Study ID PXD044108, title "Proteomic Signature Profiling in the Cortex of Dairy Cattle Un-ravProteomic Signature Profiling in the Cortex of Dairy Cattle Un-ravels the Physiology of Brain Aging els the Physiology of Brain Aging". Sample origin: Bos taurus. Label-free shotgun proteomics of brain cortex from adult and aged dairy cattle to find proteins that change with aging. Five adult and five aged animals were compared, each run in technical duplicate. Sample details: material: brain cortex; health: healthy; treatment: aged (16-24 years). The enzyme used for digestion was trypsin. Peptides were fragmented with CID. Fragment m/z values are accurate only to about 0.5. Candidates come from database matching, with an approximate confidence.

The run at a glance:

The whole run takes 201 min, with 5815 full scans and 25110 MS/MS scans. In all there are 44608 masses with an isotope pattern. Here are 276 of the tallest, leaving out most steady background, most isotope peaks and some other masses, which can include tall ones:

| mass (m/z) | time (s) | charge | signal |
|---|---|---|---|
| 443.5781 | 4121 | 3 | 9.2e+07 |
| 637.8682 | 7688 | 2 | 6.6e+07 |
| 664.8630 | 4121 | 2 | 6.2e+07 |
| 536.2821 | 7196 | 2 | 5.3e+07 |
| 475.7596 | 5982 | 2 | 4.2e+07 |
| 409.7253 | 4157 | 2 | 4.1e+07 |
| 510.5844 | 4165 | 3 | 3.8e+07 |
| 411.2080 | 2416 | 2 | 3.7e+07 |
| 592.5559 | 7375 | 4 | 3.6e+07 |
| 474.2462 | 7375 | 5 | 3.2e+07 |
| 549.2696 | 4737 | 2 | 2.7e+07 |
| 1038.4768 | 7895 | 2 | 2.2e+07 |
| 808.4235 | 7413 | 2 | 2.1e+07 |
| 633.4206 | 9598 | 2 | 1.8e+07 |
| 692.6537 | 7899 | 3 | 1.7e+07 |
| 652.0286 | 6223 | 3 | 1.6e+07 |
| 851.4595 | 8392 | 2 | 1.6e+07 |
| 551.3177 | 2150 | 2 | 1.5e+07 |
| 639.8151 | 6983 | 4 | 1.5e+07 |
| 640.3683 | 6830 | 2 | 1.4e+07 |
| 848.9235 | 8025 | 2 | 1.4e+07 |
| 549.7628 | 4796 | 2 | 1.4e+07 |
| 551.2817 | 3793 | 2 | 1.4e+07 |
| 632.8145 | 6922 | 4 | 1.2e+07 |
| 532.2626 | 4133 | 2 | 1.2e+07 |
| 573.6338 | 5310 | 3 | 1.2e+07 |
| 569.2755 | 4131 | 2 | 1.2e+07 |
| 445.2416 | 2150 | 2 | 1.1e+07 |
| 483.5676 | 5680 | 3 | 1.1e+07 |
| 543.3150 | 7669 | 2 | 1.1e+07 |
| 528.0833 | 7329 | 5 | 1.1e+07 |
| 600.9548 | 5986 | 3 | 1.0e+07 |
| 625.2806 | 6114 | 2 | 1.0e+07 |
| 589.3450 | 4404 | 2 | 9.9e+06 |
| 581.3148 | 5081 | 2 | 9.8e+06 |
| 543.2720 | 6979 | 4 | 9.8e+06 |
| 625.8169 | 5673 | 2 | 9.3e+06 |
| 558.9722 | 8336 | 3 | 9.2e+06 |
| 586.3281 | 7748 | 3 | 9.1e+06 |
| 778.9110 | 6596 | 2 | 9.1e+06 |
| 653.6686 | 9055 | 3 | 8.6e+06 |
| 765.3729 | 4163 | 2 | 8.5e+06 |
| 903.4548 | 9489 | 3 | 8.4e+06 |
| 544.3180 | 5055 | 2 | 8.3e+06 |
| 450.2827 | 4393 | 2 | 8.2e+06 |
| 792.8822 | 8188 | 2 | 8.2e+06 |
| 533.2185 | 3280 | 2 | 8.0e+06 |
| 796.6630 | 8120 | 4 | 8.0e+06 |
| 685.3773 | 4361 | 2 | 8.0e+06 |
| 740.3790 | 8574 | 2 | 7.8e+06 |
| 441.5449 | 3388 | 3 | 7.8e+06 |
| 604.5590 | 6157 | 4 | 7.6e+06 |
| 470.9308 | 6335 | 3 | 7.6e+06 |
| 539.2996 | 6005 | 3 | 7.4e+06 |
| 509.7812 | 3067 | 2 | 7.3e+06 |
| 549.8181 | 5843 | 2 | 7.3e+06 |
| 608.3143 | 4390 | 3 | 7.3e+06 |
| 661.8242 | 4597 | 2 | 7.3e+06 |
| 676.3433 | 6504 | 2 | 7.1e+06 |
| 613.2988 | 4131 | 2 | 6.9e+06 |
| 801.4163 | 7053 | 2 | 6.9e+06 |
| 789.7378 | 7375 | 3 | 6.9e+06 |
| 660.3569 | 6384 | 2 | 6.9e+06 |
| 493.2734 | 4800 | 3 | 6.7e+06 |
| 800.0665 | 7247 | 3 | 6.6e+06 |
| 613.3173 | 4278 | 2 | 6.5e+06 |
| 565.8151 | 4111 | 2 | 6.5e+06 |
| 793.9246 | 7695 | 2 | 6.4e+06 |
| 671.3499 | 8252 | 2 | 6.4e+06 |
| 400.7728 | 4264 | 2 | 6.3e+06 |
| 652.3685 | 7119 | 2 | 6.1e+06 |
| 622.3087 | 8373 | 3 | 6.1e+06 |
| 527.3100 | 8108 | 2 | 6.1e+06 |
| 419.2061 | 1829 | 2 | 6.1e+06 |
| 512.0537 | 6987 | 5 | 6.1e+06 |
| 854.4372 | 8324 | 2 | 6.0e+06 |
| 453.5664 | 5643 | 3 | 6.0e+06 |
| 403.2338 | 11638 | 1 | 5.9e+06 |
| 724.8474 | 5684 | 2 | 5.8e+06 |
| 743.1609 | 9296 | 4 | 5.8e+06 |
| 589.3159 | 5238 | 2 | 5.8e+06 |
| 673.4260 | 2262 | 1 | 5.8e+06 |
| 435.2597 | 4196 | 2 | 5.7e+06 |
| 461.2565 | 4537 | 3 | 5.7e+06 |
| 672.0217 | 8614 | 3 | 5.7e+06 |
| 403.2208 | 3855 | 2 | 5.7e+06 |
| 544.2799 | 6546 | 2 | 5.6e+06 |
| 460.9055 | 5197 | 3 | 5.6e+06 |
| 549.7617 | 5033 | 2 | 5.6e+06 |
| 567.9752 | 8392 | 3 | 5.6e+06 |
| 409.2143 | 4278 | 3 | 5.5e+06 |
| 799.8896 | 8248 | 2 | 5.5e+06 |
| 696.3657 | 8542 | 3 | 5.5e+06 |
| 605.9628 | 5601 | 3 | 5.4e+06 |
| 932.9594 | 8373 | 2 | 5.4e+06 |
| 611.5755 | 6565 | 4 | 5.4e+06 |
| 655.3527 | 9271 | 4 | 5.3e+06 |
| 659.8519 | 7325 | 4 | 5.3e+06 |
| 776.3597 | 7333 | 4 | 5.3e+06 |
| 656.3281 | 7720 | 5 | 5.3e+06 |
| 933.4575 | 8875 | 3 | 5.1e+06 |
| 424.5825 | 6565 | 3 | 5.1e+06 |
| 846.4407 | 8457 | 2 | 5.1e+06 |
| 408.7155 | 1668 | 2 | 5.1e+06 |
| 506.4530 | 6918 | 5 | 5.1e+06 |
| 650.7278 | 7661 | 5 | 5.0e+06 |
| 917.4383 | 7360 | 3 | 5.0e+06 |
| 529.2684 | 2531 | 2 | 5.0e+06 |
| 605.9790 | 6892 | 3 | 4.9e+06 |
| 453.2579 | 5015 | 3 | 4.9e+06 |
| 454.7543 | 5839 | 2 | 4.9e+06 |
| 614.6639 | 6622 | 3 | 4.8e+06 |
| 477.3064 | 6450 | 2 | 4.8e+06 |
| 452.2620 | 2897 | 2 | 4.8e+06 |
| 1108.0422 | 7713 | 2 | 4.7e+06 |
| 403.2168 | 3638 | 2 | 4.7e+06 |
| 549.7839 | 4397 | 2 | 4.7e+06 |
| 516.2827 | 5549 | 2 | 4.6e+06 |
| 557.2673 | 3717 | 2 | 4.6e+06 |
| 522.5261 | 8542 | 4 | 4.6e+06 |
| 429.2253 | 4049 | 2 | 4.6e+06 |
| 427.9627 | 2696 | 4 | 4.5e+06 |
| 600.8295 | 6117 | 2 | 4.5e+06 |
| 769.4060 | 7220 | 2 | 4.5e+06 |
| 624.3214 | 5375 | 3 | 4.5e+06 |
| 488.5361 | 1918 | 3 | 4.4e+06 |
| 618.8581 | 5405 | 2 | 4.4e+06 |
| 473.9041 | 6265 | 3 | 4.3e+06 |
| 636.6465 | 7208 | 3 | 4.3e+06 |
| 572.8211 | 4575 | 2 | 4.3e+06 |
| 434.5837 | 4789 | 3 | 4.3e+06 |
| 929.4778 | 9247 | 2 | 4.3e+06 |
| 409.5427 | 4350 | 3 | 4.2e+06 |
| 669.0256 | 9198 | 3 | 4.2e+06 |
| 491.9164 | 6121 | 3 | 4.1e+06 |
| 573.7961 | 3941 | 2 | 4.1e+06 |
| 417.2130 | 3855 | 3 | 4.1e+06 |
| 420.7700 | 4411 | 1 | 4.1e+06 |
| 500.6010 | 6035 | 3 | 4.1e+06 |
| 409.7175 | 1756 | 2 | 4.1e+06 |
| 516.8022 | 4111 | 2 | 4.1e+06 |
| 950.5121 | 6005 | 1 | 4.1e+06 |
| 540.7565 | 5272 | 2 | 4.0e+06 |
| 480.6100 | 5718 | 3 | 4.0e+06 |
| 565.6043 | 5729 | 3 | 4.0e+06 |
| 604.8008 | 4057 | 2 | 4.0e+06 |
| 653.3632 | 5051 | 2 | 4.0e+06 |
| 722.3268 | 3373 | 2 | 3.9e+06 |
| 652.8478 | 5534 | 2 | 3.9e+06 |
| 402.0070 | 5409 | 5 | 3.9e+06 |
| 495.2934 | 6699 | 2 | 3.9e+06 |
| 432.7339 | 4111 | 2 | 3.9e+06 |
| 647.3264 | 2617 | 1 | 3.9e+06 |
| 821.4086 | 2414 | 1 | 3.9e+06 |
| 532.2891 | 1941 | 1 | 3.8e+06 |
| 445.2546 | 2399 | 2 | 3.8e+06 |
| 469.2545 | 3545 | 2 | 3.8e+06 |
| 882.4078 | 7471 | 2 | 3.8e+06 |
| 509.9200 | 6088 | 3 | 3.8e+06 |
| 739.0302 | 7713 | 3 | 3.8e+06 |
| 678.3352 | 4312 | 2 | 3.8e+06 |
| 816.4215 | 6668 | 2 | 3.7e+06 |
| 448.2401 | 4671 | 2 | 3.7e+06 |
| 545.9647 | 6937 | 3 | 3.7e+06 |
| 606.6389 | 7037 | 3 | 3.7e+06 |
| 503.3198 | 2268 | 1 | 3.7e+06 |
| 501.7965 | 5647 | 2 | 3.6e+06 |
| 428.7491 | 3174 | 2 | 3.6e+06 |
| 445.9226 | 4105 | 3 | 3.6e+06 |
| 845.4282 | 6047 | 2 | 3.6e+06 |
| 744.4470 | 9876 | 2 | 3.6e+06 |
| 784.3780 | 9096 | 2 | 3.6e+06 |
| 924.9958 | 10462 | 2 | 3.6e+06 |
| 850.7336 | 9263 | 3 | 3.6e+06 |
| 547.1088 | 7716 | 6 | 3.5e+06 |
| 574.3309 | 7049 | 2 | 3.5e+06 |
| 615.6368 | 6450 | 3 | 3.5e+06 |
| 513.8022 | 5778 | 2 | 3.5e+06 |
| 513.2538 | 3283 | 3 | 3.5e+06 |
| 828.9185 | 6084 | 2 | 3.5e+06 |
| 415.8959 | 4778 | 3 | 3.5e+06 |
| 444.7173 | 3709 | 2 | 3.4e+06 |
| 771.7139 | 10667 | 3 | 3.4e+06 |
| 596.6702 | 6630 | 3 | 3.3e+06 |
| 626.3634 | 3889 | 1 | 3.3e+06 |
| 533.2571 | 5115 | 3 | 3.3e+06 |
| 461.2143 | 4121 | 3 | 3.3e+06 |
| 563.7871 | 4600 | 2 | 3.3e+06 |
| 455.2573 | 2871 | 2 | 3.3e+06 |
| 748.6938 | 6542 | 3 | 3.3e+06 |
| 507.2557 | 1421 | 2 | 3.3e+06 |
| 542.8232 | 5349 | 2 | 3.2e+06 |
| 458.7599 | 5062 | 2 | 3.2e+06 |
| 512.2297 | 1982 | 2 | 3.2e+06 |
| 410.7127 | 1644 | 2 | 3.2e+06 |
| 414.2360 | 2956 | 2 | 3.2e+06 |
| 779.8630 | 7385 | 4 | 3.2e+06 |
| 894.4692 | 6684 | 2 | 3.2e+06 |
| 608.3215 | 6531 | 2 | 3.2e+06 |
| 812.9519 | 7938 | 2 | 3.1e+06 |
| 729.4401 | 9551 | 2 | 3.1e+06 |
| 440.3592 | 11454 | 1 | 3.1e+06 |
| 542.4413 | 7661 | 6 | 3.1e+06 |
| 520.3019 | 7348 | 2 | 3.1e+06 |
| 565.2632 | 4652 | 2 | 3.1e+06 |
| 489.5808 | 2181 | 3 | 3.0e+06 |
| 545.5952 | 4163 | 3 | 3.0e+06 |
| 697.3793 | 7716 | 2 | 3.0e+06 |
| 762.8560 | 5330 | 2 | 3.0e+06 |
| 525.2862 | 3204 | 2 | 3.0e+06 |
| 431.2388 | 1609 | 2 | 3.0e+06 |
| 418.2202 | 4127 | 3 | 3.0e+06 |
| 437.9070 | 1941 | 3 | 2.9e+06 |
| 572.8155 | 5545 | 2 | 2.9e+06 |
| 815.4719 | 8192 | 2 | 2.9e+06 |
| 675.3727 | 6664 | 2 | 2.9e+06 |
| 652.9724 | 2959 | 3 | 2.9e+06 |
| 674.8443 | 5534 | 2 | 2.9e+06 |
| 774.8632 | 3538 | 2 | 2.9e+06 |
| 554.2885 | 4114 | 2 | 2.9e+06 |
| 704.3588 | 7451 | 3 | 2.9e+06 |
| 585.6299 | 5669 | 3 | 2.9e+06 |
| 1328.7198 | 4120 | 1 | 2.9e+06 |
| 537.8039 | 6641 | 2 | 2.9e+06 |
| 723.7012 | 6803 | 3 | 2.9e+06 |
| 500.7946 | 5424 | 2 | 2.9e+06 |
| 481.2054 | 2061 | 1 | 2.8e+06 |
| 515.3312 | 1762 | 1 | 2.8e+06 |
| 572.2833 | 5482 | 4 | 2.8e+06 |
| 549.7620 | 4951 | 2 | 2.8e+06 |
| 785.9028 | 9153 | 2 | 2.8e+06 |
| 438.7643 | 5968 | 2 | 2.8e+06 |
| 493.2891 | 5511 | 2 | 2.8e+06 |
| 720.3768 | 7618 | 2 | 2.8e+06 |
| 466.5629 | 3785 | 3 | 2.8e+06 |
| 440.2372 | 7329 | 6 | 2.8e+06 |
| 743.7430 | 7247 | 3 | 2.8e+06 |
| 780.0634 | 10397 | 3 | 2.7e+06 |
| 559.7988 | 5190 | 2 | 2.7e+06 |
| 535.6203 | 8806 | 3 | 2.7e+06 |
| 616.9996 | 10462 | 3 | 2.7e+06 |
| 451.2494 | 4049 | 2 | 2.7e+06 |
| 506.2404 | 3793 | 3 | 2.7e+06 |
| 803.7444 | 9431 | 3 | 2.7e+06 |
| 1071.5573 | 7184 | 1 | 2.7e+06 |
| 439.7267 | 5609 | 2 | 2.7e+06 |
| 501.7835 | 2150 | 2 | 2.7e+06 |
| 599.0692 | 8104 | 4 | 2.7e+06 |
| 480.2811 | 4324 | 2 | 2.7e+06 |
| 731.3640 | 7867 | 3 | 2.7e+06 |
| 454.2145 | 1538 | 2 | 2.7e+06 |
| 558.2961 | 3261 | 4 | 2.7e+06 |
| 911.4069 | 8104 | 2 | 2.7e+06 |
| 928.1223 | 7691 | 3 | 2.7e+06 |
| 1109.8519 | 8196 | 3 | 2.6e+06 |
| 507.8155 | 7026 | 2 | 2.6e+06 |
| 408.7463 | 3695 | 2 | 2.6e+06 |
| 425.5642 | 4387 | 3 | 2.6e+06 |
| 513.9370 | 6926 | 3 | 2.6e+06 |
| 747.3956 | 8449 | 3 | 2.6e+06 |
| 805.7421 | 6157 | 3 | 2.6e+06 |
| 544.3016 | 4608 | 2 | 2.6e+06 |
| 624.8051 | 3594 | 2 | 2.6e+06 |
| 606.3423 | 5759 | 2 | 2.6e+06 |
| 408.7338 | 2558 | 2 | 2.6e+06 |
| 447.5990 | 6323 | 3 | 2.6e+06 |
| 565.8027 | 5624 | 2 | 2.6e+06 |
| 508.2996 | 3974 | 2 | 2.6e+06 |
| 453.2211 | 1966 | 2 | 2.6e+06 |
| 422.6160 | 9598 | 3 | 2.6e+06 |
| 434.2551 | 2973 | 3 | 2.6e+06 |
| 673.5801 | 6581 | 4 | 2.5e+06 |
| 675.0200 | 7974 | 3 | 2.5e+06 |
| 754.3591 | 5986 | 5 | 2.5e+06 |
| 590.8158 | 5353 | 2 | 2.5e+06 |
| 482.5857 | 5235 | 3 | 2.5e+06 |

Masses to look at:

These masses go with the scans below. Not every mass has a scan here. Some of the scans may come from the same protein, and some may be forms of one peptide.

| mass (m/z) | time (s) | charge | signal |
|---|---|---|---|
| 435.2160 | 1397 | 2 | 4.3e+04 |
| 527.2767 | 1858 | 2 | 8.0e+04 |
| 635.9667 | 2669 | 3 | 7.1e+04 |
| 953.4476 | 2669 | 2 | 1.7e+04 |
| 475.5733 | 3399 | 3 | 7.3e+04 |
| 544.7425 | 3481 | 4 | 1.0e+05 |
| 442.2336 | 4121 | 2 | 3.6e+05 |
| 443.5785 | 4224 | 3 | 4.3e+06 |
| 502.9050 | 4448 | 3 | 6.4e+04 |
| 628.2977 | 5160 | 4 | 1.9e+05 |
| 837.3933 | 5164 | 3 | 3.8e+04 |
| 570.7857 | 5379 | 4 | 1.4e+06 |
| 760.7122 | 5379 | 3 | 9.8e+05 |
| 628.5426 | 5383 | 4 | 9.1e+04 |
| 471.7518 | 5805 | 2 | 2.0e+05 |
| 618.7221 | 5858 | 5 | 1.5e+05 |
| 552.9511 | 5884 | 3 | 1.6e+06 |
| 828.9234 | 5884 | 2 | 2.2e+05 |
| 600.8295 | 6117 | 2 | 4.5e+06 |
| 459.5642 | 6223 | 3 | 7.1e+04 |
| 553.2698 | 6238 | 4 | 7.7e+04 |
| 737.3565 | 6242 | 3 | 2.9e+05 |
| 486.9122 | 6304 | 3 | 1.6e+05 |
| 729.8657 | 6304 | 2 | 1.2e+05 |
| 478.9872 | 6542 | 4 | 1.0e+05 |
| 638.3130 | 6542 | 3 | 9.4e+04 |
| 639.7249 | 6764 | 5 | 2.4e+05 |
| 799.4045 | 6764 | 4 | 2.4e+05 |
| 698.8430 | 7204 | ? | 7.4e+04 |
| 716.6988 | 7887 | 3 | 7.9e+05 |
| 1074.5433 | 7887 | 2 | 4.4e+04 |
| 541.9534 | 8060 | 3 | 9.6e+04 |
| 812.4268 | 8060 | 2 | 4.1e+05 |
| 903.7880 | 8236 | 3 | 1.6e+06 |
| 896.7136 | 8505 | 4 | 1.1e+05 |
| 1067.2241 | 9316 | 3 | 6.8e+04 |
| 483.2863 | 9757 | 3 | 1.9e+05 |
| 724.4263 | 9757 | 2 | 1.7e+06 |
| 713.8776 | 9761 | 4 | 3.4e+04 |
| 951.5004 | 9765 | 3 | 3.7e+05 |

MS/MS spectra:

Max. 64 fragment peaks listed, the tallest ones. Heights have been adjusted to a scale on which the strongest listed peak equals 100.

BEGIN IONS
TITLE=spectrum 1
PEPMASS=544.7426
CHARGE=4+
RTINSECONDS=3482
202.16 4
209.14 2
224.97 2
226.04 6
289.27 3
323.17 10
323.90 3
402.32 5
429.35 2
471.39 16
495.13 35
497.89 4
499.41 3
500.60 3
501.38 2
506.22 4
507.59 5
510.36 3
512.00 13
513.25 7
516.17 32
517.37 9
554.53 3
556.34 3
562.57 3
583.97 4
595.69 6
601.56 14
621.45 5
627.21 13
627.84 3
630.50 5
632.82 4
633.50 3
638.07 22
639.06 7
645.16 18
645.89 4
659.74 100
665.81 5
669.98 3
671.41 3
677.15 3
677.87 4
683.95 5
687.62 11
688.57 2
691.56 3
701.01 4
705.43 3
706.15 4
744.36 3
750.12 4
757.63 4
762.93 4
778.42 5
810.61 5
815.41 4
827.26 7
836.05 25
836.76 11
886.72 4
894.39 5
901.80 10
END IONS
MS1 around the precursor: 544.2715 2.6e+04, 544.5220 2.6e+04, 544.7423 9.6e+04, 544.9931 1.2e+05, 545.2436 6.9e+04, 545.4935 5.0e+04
Peak assignments:
m/z 836.05: y14(2+)
m/z 638.07: y10(2+)
m/z 645.16: y16(3+) or y5
m/z 471.39: y11(3+)
m/z 601.56: y15(3+) or b15(3+)
m/z 627.21: y5-H2O
m/z 687.62: y17(3+)
m/z 323.17: y5(2+)
m/z 901.80: y15(2+) or b15(2+)
m/z 778.42: y13(2+)
m/z 506.22: b4
m/z 556.34: y9(2+)
Sequence: DKMMN[Deamidated]GSHYSYSENRVEK
How sure: 95%
Protein: Parkinson disease protein 7 homolog (PARK7, Q5E946)

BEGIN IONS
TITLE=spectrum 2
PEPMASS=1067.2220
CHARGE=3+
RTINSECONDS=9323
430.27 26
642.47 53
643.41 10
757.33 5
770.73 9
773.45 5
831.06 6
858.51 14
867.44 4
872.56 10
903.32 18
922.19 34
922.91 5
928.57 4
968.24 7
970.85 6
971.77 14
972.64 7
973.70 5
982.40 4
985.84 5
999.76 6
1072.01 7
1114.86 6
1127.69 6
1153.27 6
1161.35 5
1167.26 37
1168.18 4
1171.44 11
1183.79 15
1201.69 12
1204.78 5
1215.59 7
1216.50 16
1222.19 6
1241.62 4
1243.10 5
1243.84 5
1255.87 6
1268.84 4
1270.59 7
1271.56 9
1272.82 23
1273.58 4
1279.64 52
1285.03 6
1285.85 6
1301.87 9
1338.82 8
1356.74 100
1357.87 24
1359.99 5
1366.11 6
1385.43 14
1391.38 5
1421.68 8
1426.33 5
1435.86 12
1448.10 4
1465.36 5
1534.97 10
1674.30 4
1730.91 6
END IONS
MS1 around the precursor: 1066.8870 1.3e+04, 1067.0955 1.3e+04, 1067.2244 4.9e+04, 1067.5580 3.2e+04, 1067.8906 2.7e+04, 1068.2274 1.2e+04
Peak assignments: no ion series assigned
Sequence: unknown

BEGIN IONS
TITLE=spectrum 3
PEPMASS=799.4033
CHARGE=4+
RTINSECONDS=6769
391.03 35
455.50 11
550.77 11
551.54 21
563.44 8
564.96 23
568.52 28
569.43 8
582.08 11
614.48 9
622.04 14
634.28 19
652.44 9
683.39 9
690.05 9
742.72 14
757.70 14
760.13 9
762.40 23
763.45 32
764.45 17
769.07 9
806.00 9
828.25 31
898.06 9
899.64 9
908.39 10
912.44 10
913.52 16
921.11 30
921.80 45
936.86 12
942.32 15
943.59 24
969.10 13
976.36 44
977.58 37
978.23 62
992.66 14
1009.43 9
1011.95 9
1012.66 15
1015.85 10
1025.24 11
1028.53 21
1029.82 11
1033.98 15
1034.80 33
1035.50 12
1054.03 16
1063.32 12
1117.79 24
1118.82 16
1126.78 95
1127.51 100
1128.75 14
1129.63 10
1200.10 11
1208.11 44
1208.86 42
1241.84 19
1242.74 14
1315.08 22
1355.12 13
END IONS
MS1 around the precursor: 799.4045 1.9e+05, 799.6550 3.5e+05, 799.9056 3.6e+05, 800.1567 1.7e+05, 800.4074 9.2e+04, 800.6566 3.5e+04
Peak assignments:
m/z 1126.78: b21(2+)
m/z 1208.11: b22(2+)
m/z 391.03: y7(2+)
m/z 828.25: y15(2+)
m/z 921.11: y16(2+)
m/z 568.52: y5
m/z 943.59: y8
m/z 1117.79: b21-H2O(2+)
m/z 564.96: b11(2+)
m/z 1241.84: b12
m/z 913.52: y24(3+)
m/z 742.72: y13(2+)
m/z 1242.74: b12 iso1
m/z 1029.82: b10
m/z 683.39: y6
m/z 652.44: y17(3+)
m/z 690.05: y18(3+)
m/z 569.43: y5 iso1
Sequence: LGVTSDDVKNVIIWGNHSSTQYPDVNHAK
How sure: 99%
Protein: Malate dehydrogenase, cytoplasmic (MDH1, Q3T145)

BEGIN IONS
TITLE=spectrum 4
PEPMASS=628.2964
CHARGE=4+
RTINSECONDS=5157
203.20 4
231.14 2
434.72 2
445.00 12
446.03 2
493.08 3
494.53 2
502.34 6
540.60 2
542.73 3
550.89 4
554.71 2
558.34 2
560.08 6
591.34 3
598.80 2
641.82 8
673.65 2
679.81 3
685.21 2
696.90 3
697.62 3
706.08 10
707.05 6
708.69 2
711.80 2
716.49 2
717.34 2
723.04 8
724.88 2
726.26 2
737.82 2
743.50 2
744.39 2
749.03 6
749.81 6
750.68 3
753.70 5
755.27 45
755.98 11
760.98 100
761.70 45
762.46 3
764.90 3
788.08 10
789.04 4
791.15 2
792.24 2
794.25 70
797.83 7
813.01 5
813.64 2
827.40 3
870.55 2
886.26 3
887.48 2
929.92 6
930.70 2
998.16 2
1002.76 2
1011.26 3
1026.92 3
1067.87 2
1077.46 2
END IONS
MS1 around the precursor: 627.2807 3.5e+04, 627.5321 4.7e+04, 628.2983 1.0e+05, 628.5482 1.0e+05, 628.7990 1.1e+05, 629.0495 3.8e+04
Peak assignments:
m/z 760.98: y20(3+)
m/z 755.27: y13(2+)
m/z 445.00: y8(2+)
m/z 788.08: y21-H2O(3+) or y21-NH3(3+)
m/z 706.08: y12(2+)
m/z 203.20: a2
m/z 558.34: y5
m/z 998.16: y17(2+)
m/z 231.14: b2
Sequence: MVNNGHSFNVEYDDSQDKAVLK
How sure: 99%
Protein: Carbonic anhydrase 2 (CA2, P00921)

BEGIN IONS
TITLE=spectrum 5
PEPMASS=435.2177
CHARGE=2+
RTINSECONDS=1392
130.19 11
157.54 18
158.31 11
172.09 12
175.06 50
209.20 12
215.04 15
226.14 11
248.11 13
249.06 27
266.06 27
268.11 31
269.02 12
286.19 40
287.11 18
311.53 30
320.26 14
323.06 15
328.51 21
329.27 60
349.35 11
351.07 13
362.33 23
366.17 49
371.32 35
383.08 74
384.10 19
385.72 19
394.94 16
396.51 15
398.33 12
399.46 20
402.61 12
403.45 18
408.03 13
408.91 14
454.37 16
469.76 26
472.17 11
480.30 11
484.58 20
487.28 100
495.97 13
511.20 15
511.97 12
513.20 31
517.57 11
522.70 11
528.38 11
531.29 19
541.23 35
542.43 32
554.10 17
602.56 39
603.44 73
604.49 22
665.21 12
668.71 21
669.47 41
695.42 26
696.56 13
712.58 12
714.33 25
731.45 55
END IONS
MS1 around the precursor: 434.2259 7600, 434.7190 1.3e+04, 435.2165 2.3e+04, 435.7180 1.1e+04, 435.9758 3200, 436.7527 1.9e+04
Peak assignments:
m/z 487.28: y5
m/z 383.08: b3
m/z 329.27: y3
m/z 175.06: y1
m/z 366.17: b3-NH3
m/z 602.56: y6
m/z 541.23: b5
m/z 268.11: b2
m/z 695.42: b7
m/z 384.10: b3 iso1
m/z 696.56: b7 iso1
Sequence: [Gln->pyro-Glu]-QRDASPGR
How sure: 95%
Protein: Synapsin-1 (SYN1, P17599)

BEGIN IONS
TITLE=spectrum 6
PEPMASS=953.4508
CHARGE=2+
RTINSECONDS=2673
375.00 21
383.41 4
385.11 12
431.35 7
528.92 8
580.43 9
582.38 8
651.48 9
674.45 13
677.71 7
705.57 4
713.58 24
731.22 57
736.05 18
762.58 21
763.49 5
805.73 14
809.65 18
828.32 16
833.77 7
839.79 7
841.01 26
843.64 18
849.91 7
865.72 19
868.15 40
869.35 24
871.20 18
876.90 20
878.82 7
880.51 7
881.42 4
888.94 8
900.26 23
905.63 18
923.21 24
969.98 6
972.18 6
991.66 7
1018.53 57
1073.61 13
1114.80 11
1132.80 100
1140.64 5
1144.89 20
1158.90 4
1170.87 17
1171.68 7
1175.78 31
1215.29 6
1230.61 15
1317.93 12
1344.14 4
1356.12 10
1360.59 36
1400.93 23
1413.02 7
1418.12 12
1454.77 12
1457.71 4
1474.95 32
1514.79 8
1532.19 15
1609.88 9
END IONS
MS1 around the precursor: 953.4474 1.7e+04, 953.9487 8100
Peak assignments:
m/z 731.22: y10
m/z 1018.53: b14
m/z 1360.59: b18
m/z 1474.95: b20
m/z 1175.78: b15
m/z 762.58: b10
m/z 375.00: y4
m/z 674.45: y9
m/z 1073.61: y14
m/z 1514.79: b21-NH3
m/z 880.51: y24-H2O(2+)
m/z 763.49: b10 iso1
m/z 1457.71: b20-NH3
m/z 705.57: b9
Sequence: KGPGPGGPGGAGGAR[Deamidated]GGAGGGPSGD
How sure: 90%
Protein: Neurogranin (NRGN, P35722)

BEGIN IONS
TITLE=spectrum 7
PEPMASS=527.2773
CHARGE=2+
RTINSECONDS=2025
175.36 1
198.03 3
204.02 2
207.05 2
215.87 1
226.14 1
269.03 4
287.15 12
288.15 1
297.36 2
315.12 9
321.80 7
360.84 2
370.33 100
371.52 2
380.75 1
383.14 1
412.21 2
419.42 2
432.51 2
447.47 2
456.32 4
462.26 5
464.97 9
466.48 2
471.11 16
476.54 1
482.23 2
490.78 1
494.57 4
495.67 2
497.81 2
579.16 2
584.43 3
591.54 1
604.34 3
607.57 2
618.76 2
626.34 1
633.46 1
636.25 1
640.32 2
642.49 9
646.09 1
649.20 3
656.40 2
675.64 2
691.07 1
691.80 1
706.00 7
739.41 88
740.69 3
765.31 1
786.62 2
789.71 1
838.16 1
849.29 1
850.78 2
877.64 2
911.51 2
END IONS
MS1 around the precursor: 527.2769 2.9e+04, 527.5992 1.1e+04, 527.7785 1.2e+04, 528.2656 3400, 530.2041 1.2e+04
Peak assignments:
m/z 370.33: y7(2+)
m/z 739.41: y7
m/z 471.11: y4-NH3
m/z 287.15: a4
m/z 315.12: b4
m/z 642.49: y6
m/z 321.80: y6(2+)
m/z 198.03: b3-H2O
m/z 412.21: b5
Sequence: ASGVPPGGQQR
How sure: 90%
Protein: Synapsin-1 (SYN1, P17599)

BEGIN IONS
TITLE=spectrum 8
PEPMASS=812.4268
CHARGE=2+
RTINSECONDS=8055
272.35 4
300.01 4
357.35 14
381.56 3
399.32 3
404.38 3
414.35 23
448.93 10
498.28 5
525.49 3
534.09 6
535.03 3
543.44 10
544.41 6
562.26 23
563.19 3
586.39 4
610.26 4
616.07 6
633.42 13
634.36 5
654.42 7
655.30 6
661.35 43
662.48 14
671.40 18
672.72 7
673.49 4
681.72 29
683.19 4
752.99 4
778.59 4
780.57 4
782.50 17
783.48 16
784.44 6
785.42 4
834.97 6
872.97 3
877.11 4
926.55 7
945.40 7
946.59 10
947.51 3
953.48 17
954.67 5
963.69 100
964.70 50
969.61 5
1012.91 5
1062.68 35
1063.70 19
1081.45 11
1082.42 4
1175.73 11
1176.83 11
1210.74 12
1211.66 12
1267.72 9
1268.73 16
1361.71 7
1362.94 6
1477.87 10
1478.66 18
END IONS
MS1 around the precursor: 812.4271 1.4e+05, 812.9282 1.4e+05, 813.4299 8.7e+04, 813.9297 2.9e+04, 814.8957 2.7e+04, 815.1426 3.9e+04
Peak assignments:
m/z 963.69: y8
m/z 964.70: y8 iso1
m/z 661.35: b5
m/z 1062.68: y9
m/z 681.72: y11(2+)
m/z 562.26: b4
m/z 414.35: y4
m/z 671.40: y6
m/z 782.50: y7-H2O
m/z 953.48: b7
m/z 662.48: b5 iso1
m/z 357.35: y3
m/z 633.42: a5
m/z 1210.74: b9
m/z 1175.73: y10
m/z 1081.45: b8
m/z 543.44: y5
m/z 946.59: y8-NH3
m/z 1477.87: b12
m/z 1267.72: b10
m/z 1361.71: y11
m/z 945.40: y8-H2O
m/z 654.42: y6-NH3
m/z 954.67: b7 iso1
m/z 1082.42: b8 iso1
m/z 525.49: y5-H2O
m/z 563.19: b4 iso1
m/z 947.51: y8-NH3 iso1
Sequence: YVWLVYEQEGPLK
How sure: 99%
Protein: Phosphatidylethanolamine-binding protein 1 (PEBP1, P13696)

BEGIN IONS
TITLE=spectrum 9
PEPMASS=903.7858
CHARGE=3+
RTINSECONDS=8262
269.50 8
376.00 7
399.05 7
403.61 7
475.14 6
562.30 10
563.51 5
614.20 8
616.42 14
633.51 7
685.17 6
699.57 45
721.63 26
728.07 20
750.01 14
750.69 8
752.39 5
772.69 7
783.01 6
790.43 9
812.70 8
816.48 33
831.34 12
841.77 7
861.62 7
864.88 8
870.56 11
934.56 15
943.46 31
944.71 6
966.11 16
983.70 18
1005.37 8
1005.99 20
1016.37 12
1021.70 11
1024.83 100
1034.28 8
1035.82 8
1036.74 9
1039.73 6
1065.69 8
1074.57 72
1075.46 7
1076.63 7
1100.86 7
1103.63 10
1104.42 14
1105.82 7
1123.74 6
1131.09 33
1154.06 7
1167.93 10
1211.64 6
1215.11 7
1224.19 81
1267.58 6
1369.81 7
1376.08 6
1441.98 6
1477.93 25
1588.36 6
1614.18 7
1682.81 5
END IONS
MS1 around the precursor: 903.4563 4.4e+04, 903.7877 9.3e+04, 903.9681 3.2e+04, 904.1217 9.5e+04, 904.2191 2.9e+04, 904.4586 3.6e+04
Peak assignments:
m/z 1024.83: y17(2+)
m/z 1224.19: y20(2+)
m/z 1074.57: y18(2+)
m/z 699.57: y6
m/z 816.48: y20(3+)
m/z 1131.09: y19(2+)
m/z 943.46: y8 or y16(2+)
m/z 721.63: y12(2+)
m/z 1005.99: b16(2+)
m/z 934.56: y16-H2O(2+)
m/z 750.01: y13(2+)
m/z 616.42: y10(2+)
m/z 1016.37: y17-H2O(2+) or y17-NH3(2+)
m/z 562.30: b4
m/z 1167.93: b19(2+)
m/z 1103.63: y9
m/z 633.51: a5
m/z 1215.11: y20-H2O(2+)
m/z 1211.64: b9
m/z 1441.98: y12
Sequence: YVWLVYEQ[Deamidated]EGPLKC[Carbamidomethyl]DEPILSNR
How sure: 85%
Alternatives: something else (15%)
Protein: Phosphatidylethanolamine-binding protein 1 (PEBP1, P13696)

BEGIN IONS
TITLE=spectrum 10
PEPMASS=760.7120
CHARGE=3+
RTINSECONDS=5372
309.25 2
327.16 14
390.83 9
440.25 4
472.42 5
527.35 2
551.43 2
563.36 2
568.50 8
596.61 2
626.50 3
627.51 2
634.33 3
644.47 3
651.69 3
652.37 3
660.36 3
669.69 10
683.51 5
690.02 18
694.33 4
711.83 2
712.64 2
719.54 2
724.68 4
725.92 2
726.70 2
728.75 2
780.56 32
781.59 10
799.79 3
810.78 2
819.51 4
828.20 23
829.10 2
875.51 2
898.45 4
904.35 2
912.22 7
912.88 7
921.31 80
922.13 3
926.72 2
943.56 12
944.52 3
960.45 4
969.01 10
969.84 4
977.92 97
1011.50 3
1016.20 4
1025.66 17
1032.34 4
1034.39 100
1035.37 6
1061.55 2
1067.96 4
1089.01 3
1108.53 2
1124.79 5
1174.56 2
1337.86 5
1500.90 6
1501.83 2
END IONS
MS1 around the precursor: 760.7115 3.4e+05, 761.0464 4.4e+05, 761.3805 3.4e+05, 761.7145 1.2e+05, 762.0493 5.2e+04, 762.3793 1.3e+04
Relative to scan 3, this peptide measures about 914.47 Da lighter. Recurring here: scan 3's y5, y7(2+), y8, y15(2+), y16(2+) and y18(3+). Moved by the same mass, divided by the ion's charge: scan 3's b12 to 327.16 (b3 here), b21(2+) to 669.69 (b12(2+) here).
Peak assignments:
m/z 1034.39: y18(2+)
m/z 977.92: y17(2+)
m/z 921.31: y16(2+)
m/z 780.56: y7
m/z 828.20: y15(2+)
m/z 690.02: y18(3+)
m/z 327.16: b3
m/z 943.56: y8
m/z 781.59: y7 iso1
m/z 669.69: b12(2+)
m/z 390.83: y7(2+)
m/z 568.50: y5
m/z 1500.90: b13
m/z 1337.86: b12
m/z 472.42: y8(2+)
m/z 1032.34: b18(2+)
m/z 626.50: b5
m/z 944.52: y8 iso1
m/z 309.25: b3-H2O
m/z 1501.83: b13 iso1
m/z 627.51: b5 iso1
Sequence: NVIIWGNHSSTQYPDVNHAK
How sure: 99%
Protein: Malate dehydrogenase, cytoplasmic (MDH1, Q3T145)

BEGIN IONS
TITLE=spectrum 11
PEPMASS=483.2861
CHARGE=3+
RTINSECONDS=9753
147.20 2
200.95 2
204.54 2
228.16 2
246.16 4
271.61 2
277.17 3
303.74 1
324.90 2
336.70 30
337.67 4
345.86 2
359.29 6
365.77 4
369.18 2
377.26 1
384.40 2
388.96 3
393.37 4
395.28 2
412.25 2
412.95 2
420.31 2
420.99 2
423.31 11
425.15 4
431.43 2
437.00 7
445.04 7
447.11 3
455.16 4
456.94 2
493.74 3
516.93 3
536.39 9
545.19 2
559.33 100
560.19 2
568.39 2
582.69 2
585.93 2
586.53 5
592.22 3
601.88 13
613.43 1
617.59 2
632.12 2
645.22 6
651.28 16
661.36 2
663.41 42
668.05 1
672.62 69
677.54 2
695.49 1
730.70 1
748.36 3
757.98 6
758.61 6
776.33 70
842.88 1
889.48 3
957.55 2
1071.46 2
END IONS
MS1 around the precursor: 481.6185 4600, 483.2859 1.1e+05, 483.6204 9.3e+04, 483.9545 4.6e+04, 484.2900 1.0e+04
Peak assignments:
m/z 559.33: y5
m/z 776.33: b7
m/z 672.62: y6
m/z 663.41: b6
m/z 336.70: y6(2+)
m/z 651.28: b12(2+)
m/z 601.88: b11(2+)
m/z 536.39: b10-H2O(2+)
m/z 359.29: y3
m/z 586.53: y11(2+)
m/z 393.37: y7(2+)
m/z 246.16: y2
m/z 889.48: b8
m/z 277.17: b2
m/z 388.96: b7(2+)
m/z 560.19: y5 iso1
Sequence: IYVDDGLISLLVK
How sure: 99%
Protein: Pyruvate kinase (PKM, A0AAA9RXQ2)

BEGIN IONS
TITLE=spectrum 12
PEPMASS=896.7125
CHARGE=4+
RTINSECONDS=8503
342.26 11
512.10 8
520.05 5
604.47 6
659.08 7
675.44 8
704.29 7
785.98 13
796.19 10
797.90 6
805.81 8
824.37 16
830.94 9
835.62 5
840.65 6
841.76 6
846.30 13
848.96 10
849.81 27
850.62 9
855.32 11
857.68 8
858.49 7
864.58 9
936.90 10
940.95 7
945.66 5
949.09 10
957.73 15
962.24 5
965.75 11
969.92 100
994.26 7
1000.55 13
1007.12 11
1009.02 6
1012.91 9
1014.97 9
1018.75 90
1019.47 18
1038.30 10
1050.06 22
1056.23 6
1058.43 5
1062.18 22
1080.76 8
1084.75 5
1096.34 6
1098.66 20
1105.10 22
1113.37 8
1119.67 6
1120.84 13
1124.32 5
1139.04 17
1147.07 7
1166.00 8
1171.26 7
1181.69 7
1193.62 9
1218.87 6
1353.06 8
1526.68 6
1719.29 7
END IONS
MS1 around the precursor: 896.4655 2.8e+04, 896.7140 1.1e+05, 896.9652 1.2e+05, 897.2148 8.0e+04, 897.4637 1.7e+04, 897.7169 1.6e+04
Peak assignments:
m/z 969.92: y25(3+)
m/z 1018.75: y26(3+)
m/z 1000.55: b9
m/z 1120.84: y19(2+)
m/z 965.75: y17(2+)
m/z 1038.30: y18-H2O(2+)
m/z 1193.62: y11
m/z 1014.97: b26(3+)
m/z 512.10: b5-H2O
m/z 1113.37: b29(3+)
m/z 1080.76: y10
m/z 704.29: y6
m/z 1171.26: y20(2+)
Sequence: LGTEEFPLINQTFYPNHKEMLSSTTYPVVVK picked at isotope +1
How sure: 70%
Alternatives: LGTEEFPLIN[Deamidated]QTFYPNHKEMLSSTTYPVVVK (15%); LGTEEFPLINQTFYPN[Deamidated]HKEMLSSTTYPVVVK (10%)
The extra dalton could be deamidation or an isotope peak.
Protein: Synapsin-1 (SYN1, P17599)

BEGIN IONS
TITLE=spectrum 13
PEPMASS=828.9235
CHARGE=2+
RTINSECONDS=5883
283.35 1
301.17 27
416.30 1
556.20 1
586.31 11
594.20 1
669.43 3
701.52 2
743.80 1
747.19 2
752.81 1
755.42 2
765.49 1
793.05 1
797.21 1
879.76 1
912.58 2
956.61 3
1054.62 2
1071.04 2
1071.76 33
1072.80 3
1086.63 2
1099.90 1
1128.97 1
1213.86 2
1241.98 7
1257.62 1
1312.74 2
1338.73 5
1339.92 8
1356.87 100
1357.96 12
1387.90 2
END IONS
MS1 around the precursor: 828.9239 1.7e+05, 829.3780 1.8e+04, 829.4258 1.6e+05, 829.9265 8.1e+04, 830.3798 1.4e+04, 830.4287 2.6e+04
Peak assignments:
m/z 1356.87: b12
m/z 1071.76: b9
m/z 301.17: y3
m/z 1357.96: b12 iso1
m/z 586.31: y6
m/z 1339.92: b12-NH3
m/z 1241.98: b11
m/z 1338.73: b12-H2O
m/z 956.61: b8
m/z 1072.80: b9 iso1
m/z 669.43: b6
m/z 416.30: y4
Sequence: NRPTSITWDGLDPGK
How sure: 99%
Protein: Phosphatidylethanolamine-binding protein 1 (PEBP1, P13696)

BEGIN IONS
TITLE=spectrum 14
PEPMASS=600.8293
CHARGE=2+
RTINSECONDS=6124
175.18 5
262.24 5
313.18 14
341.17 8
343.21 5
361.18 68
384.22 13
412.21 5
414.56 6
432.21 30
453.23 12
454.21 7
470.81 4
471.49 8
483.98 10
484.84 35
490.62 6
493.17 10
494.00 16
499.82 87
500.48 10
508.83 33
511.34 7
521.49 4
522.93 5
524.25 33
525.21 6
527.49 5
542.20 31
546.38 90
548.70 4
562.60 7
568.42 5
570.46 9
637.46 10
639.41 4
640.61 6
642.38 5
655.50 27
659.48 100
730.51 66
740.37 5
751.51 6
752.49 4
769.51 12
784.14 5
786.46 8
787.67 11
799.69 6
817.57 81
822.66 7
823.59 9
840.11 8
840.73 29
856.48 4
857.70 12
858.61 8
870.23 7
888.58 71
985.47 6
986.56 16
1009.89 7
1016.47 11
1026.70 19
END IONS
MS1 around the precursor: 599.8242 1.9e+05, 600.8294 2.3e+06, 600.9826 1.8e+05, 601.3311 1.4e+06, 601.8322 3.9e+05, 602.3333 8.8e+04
Peak assignments:
m/z 659.48: y5
m/z 546.38: y4
m/z 817.57: y7
m/z 888.58: y8
m/z 361.18: y2
m/z 730.51: y6
m/z 508.83: y9(2+)
m/z 542.20: b6
m/z 432.21: y3
m/z 840.73: b9
m/z 655.50: b7
m/z 1026.70: b10
m/z 313.18: b3
m/z 384.22: b4
m/z 769.51: b8
m/z 453.23: b5-H2O
m/z 1016.47: y9
m/z 637.46: b7-H2O
m/z 823.59: b9-NH3
m/z 471.49: b5
m/z 822.66: b9-H2O
m/z 751.51: b8-H2O
m/z 175.18: y1
m/z 343.21: y2-H2O
m/z 642.38: y5-NH3
Sequence: ALQASALNAWR
How sure: 99%
Protein: Fructose-bisphosphate aldolase (ALDOC, A0A3S5ZPB0)

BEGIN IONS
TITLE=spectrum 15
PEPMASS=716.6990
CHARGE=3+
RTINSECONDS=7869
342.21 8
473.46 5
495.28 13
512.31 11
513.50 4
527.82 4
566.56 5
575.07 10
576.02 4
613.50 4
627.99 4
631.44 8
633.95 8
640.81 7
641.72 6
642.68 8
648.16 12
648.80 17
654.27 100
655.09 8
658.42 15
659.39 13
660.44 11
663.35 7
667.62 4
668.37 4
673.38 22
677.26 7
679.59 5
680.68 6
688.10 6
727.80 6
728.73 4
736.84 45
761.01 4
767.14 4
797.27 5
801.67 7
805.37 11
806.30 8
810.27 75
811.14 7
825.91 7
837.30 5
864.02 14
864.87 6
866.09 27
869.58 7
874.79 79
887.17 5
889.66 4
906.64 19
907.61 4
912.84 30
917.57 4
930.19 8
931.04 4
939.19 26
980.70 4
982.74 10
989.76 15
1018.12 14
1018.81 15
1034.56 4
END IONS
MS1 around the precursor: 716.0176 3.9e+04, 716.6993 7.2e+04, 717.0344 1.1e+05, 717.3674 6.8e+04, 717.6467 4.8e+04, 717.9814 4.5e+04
Peak assignments:
m/z 874.79: y14(2+)
m/z 810.27: y13(2+)
m/z 736.84: y12(2+) or b13-H2O(2+)
m/z 939.19: y15(2+)
m/z 906.64: y7
m/z 658.42: y5
m/z 989.76: y16(2+)
m/z 1018.12: y17(2+)
m/z 495.28: y4
m/z 512.31: b5-H2O
m/z 805.37: y6
m/z 575.07: y9(2+)
m/z 631.44: y10(2+)
m/z 677.26: b6
m/z 688.10: y11(2+)
m/z 513.50: b5-H2O iso1
m/z 1034.56: y8
m/z 907.61: y7 iso1
Sequence: LGTEEFPLINQTFYPNHK
How sure: 99%
Protein: Synapsin-1 (SYN1, P17599)

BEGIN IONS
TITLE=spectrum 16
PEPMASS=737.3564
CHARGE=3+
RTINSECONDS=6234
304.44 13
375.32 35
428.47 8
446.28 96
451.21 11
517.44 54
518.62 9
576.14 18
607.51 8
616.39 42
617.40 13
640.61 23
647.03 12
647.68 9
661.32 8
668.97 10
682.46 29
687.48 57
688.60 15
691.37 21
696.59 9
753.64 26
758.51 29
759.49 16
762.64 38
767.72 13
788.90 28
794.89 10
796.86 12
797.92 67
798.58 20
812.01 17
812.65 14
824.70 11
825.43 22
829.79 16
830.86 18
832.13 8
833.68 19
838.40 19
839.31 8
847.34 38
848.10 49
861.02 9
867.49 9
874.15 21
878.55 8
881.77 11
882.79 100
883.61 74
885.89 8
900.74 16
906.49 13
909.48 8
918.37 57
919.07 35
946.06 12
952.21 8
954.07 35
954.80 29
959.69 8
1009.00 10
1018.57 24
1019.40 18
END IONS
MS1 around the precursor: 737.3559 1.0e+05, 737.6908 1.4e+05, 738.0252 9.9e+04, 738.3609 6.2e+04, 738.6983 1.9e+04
Peak assignments:
m/z 882.79: b18(2+)
m/z 446.28: y4
m/z 797.92: b16(2+)
m/z 918.37: b19(2+)
m/z 687.48: y7
m/z 517.44: y5
m/z 616.39: y6
m/z 847.34: b17(2+)
m/z 762.64: b15(2+)
m/z 954.07: b20(2+)
m/z 375.32: y3
m/z 758.51: y8
m/z 954.80: y20(2+)
m/z 1018.57: b21(2+)
m/z 691.37: b13(2+)
m/z 874.15: b18-H2O(2+)
m/z 759.49: y8 iso1
m/z 688.60: y7 iso1
m/z 617.40: y6 iso1
m/z 647.03: b12-H2O(2+)
m/z 518.62: y5 iso1
m/z 867.49: b7
m/z 909.48: b19-H2O(2+)
Sequence: [Acetyl]-MEPSHKDAETAAAAAAVAAAER
How sure: 98%
Protein: Stum, mechanosensory transduction mediator homolog (STUM, F6S076)

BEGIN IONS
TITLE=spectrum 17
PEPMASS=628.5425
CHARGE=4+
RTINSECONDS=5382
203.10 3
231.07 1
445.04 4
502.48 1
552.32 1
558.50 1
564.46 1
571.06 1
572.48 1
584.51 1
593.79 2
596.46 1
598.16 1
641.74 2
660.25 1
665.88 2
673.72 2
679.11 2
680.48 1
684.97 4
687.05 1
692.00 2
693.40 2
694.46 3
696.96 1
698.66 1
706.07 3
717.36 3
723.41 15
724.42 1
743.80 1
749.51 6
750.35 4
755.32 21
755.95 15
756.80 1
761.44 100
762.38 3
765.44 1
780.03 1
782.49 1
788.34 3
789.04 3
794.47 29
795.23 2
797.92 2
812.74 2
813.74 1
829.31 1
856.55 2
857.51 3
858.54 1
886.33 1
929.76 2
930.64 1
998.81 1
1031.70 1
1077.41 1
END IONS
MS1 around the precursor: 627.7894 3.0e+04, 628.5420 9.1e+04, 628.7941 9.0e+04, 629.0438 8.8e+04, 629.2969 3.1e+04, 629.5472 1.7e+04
Peak assignments:
m/z 761.44: y20(3+)
m/z 794.47: y21(3+)
m/z 755.95: y13(2+)
m/z 723.41: b7-NH3 or y19(3+)
m/z 203.10: a2
m/z 641.74: y11(2+)
m/z 812.74: y14(2+)
Sequence: MVNNGHSFNVEYDDSQ[Deamidated]DKAVLK
How sure: 30%
Alternatives: MVNNGHSFN[Deamidated]VEYDDSQDKAVLK (30%); MVNN[Deamidated]GHSFNVEYDDSQDKAVLK (25%); MVN[Deamidated]NGHSFNVEYDDSQDKAVLK (5%)
Localization is not certain.
Protein: Carbonic anhydrase 2 (CA2, P00921)

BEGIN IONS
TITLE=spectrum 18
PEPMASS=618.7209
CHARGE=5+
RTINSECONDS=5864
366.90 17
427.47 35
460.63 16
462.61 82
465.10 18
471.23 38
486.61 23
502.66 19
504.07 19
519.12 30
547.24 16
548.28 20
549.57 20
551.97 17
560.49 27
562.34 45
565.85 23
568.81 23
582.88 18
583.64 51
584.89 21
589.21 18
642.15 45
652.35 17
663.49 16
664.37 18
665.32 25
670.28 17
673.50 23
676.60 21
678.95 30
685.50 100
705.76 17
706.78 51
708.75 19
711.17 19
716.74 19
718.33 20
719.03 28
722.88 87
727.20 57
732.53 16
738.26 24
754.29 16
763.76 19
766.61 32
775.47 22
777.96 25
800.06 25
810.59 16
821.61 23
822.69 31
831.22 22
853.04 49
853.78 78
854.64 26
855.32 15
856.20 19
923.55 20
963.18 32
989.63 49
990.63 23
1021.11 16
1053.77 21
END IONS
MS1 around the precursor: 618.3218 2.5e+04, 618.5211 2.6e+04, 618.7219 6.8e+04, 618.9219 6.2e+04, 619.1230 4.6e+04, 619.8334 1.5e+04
Peak assignments:
m/z 685.50: y19(3+)
m/z 462.61: b8(2+)
m/z 583.64: b10(2+)
m/z 562.34: y5
m/z 427.47: y8(2+)
m/z 963.18: y18(2+)
m/z 766.61: b14-H2O(2+)
m/z 719.03: b13(2+)
m/z 775.47: b14(2+)
m/z 1053.77: y10
m/z 923.55: b8
Sequence: ALSDHHVYLEGTLLKPN[Deamidated]M[Oxidation]VTPGHAC[Carbamidomethyl]AIK
How sure: 55%
Alternatives: ALSDHHVYLEGTLLKPNM[Oxidation]VTPGHAC[Carbamidomethyl]AIK picked at isotope +1 (20%); something else (25%)
The extra dalton could be deamidation or an isotope peak.
Protein: Fructose-bisphosphate aldolase (ALDOC, A0A3S5ZPB0), if the peptide is right

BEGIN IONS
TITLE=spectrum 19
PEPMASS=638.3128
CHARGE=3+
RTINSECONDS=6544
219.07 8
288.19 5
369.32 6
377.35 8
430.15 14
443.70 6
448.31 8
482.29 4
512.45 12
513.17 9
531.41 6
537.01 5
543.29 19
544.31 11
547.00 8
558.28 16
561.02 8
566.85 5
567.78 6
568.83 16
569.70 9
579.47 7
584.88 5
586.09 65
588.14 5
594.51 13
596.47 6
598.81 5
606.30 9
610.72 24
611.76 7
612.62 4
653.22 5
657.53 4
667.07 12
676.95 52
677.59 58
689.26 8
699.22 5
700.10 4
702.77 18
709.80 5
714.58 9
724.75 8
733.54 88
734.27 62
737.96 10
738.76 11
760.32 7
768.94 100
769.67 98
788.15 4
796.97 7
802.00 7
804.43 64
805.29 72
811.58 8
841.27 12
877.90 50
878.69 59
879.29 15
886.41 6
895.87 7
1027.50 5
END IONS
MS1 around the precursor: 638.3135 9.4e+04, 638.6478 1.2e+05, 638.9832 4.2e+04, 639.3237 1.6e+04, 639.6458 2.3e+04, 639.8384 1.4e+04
Peak assignments:
m/z 768.94: y13(2+)
m/z 733.54: y12(2+)
m/z 804.43: y14(2+)
m/z 676.95: y11(2+)
m/z 877.90: y15(2+)
m/z 543.29: b6-H2O
m/z 568.83: y9(2+)
m/z 430.15: b5-H2O
m/z 594.51: b11(2+)
m/z 841.27: b15(2+)
m/z 512.45: y8(2+)
m/z 513.17: y13(3+)
m/z 377.35: b4
m/z 448.31: b5
m/z 443.70: y7(2+)
m/z 886.41: y7
m/z 288.19: b3-H2O
m/z 1027.50: b10
Sequence: GTFAALSELHC[Carbamidomethyl]DKLHVD
How sure: 99%
Protein: Hemoglobin subunit beta (HBB, P02070) (or a close relative)

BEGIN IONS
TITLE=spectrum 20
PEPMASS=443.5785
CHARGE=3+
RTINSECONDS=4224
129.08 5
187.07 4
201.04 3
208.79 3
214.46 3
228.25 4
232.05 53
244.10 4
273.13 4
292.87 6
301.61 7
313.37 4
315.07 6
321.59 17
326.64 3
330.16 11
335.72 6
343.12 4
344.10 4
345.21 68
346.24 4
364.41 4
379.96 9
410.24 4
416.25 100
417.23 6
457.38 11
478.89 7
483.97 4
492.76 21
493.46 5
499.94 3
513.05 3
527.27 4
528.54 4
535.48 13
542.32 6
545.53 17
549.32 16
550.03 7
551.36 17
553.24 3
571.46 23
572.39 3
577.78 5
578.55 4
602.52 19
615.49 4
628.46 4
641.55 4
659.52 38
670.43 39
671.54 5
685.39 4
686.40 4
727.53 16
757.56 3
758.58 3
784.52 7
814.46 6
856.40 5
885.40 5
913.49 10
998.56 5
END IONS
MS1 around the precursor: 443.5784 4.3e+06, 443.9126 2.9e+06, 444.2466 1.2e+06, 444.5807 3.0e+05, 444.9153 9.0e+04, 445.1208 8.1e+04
Peak assignments:
m/z 416.25: y4
m/z 345.21: y3
m/z 232.05: y2
m/z 670.43: b6
m/z 659.52: y7
m/z 571.46: b5
m/z 492.76: b10(2+) or y10-H2O(2+)
m/z 602.52: y6
m/z 321.59: y7-H2O(2+) or y7-NH3(2+)
m/z 545.53: y5
m/z 551.36: y11(2+)
m/z 549.32: b11(2+)
m/z 727.53: b7
m/z 457.38: b9(2+)
m/z 330.16: y7(2+)
m/z 913.49: b9
m/z 379.96: y8(2+)
m/z 784.52: b8
m/z 417.23: y4 iso1
m/z 671.54: b6 iso1
m/z 364.41: b7(2+)
m/z 228.25: b2
m/z 615.49: y12(2+)
m/z 572.39: b5 iso1
m/z 758.58: y8
Sequence: VKVDEVGGEALGR
How sure: 99%
Protein: Hemoglobin subunit beta (HBB, P02070) (or a close relative)

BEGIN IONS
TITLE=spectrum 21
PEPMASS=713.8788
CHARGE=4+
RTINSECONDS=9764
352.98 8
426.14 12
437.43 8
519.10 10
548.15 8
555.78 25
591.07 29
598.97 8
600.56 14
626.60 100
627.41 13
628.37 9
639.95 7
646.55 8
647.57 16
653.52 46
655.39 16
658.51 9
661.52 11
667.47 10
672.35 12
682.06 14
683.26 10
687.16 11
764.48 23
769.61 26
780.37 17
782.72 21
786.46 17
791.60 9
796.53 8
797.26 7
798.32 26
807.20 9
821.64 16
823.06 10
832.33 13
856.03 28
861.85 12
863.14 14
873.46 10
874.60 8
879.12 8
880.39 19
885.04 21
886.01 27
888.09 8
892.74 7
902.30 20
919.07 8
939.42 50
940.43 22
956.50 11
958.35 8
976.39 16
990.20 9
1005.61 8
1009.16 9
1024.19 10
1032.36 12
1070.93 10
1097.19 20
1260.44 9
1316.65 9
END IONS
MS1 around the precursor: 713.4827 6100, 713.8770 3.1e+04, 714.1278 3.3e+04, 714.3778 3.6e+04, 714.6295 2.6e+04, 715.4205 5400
Peak assignments:
m/z 626.60: y16(3+)
m/z 939.42: y16(2+)
m/z 653.52: y6
m/z 591.07: y10(2+)
m/z 769.61: y13(2+)
m/z 880.39: y23(3+)
m/z 780.37: b14(2+)
m/z 976.39: b9
m/z 647.57: y11(2+)
m/z 1032.36: y18(2+)
m/z 661.52: b6
m/z 658.51: b12(2+)
m/z 958.35: b9-H2O
Sequence: TLNFNAEGEPELLMLANWRPAQPLK
How sure: 90%
Protein: Carbonic anhydrase 2 (CA2, P00921)

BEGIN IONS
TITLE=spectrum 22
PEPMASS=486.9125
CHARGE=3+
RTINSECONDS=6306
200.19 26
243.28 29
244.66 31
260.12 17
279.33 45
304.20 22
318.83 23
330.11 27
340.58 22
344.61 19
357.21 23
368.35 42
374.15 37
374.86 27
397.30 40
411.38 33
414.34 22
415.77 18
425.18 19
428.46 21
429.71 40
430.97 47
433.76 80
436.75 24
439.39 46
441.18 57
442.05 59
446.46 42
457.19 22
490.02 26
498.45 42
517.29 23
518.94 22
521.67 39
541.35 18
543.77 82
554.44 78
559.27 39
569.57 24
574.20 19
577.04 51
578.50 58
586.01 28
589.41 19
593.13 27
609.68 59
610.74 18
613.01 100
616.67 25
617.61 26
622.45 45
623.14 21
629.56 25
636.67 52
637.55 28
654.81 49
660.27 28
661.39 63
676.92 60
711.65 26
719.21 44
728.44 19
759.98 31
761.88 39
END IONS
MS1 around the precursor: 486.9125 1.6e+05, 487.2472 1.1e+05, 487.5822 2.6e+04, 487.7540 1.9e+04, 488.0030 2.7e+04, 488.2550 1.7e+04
Relative to scan 16, the neutral mass is about 751.33 Da lighter. Recurring here: that scan's y4 and y5. Shifted by that mass, divided by the ion's charge: that scan's b20(2+) to 578.50 (b14(2+) here).
Peak assignments:
m/z 578.50: b14(2+)
m/z 446.46: y4
m/z 521.67: y12(2+)
m/z 559.27: b6
m/z 517.29: y5
m/z 357.21: y3-H2O
m/z 304.20: y2
Sequence: DAETAAAAAAVAAAER
How sure: 90%
Protein: Stum, mechanosensory transduction mediator homolog (STUM, F6S076)

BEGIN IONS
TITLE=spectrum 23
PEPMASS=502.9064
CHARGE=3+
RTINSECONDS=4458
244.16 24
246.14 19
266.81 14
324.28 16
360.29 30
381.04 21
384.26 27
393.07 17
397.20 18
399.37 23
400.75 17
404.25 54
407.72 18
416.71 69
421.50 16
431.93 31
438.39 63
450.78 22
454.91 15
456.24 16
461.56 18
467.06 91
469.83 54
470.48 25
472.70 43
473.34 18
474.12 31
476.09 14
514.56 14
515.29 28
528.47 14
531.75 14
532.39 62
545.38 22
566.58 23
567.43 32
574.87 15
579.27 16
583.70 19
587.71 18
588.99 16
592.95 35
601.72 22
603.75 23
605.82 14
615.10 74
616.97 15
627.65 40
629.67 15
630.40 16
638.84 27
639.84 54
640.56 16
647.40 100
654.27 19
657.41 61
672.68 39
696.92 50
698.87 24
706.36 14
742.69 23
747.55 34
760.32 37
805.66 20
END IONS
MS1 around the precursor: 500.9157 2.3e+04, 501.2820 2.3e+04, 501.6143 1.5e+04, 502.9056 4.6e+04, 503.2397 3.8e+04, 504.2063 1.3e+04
Peak assignments:
m/z 647.40: y5
m/z 615.10: y10(2+)
m/z 532.39: y4
m/z 404.25: y3
m/z 672.68: y11(2+)
m/z 760.32: y6
m/z 474.12: y7(2+)
m/z 515.29: y4-NH3
m/z 381.04: y6(2+)
m/z 630.40: y5-NH3
Sequence: YDKGPWLDQNDR
How sure: 99%
Protein: NADH dehydrogenase [ubiquinone] 1 alpha subcomplex subunit 10, mitochondrial (NDUFA10, P34942)

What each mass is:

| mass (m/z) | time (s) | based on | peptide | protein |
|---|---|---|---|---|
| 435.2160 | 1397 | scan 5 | [Gln->pyro-Glu]-QRDASPGR | SYN1 |
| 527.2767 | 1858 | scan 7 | ASGVPPGGQQR | SYN1 |
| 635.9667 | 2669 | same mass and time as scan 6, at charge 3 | KGPGPGGPGGAGGAR[Deamidated]GGAGGGPSGD | NRGN |
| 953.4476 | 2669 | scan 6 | KGPGPGGPGGAGGAR[Deamidated]GGAGGGPSGD | NRGN |
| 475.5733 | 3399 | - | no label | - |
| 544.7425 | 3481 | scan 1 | DKMMN[Deamidated]GSHYSYSENRVEK | PARK7 |
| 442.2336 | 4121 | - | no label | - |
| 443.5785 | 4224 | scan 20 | VKVDEVGGEALGR | HBB (or a close relative) |
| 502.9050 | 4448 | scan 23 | YDKGPWLDQNDR | NDUFA10 |
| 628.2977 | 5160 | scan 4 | MVNNGHSFNVEYDDSQDKAVLK | CA2 |
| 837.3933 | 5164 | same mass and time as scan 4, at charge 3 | MVNNGHSFNVEYDDSQDKAVLK | CA2 |
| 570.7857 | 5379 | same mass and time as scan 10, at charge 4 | NVIIWGNHSSTQYPDVNHAK | MDH1 |
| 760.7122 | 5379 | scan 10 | NVIIWGNHSSTQYPDVNHAK | MDH1 |
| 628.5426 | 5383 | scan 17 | MVNNGHSFNVEYDDSQ[Deamidated]DKAVLK (site uncertain) | CA2 |
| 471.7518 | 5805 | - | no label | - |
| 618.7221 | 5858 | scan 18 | ALSDHHVYLEGTLLKPN[Deamidated]M[Oxidation]VTPGHAC[Carbamidomethyl]AIK (uncertain) | ALDOC, if the peptide is right |
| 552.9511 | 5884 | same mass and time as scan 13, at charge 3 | NRPTSITWDGLDPGK | PEBP1 |
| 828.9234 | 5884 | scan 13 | NRPTSITWDGLDPGK | PEBP1 |
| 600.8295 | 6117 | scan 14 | ALQASALNAWR | ALDOC |
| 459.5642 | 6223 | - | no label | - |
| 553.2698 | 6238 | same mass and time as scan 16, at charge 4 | [Acetyl]-MEPSHKDAETAAAAAAVAAAER | STUM |
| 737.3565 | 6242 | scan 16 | [Acetyl]-MEPSHKDAETAAAAAAVAAAER | STUM |
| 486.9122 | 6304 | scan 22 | DAETAAAAAAVAAAER | STUM |
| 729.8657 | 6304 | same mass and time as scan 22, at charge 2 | DAETAAAAAAVAAAER | STUM |
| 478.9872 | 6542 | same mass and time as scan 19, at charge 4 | GTFAALSELHC[Carbamidomethyl]DKLHVD | HBB (or a close relative) |
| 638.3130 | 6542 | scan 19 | GTFAALSELHC[Carbamidomethyl]DKLHVD | HBB (or a close relative) |
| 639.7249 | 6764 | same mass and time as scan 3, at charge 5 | LGVTSDDVKNVIIWGNHSSTQYPDVNHAK | MDH1 |
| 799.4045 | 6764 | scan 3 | LGVTSDDVKNVIIWGNHSSTQYPDVNHAK | MDH1 |
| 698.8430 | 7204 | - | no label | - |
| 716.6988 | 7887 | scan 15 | LGTEEFPLINQTFYPNHK | SYN1 |
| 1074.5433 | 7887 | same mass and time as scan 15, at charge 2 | LGTEEFPLINQTFYPNHK | SYN1 |
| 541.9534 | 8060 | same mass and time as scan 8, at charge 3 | YVWLVYEQEGPLK | PEBP1 |
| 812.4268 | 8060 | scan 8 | YVWLVYEQEGPLK | PEBP1 |
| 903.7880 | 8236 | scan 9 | YVWLVYEQ[Deamidated]EGPLKC[Carbamidomethyl]DEPILSNR | PEBP1 |
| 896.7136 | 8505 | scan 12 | LGTEEFPLINQTFYPNHKEMLSSTTYPVVVK picked at isotope +1 (uncertain) | SYN1 |
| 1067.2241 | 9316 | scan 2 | no label | - |
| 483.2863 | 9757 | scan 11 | IYVDDGLISLLVK | PKM |
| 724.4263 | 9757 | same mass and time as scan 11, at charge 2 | IYVDDGLISLLVK | PKM |
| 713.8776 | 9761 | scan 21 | TLNFNAEGEPELLMLANWRPAQPLK | CA2 |
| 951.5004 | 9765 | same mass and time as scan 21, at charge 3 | TLNFNAEGEPELLMLANWRPAQPLK | CA2 |

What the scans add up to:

- Scans 3 and 10: 2 peptides of Malate dehydrogenase, cytoplasmic (MDH1, Q3T145). These scans cover residues 171-199 of its 334 residues.
- Scans 4, 17 and 21: 2 peptides of Carbonic anhydrase 2 (CA2, P00921). These scans cover residues 59-80 and 227-251 of its 260 residues.
- Scans 5, 7, 12 and 15: 4 peptides of Synapsin-1 (SYN1, P17599). These scans cover residues 239-269, 423-430 and 577-587 of its 706 residues.
- Scans 8, 9 and 13: 3 peptides of Phosphatidylethanolamine-binding protein 1 (PEBP1, P13696). These scans cover residues 48-62 and 120-141 of its 187 residues.
- Scans 16 and 22: 2 peptides of Stum, mechanosensory transduction mediator homolog (STUM, F6S076). These scans cover residues 1-22 of its 206 residues.
- Scans 19 and 20: 2 peptides of Hemoglobin subunit beta (HBB, P02070). These scans cover residues 17-29 and 82-98 of its 145 residues. 1 of the peptides could also come from a close relative.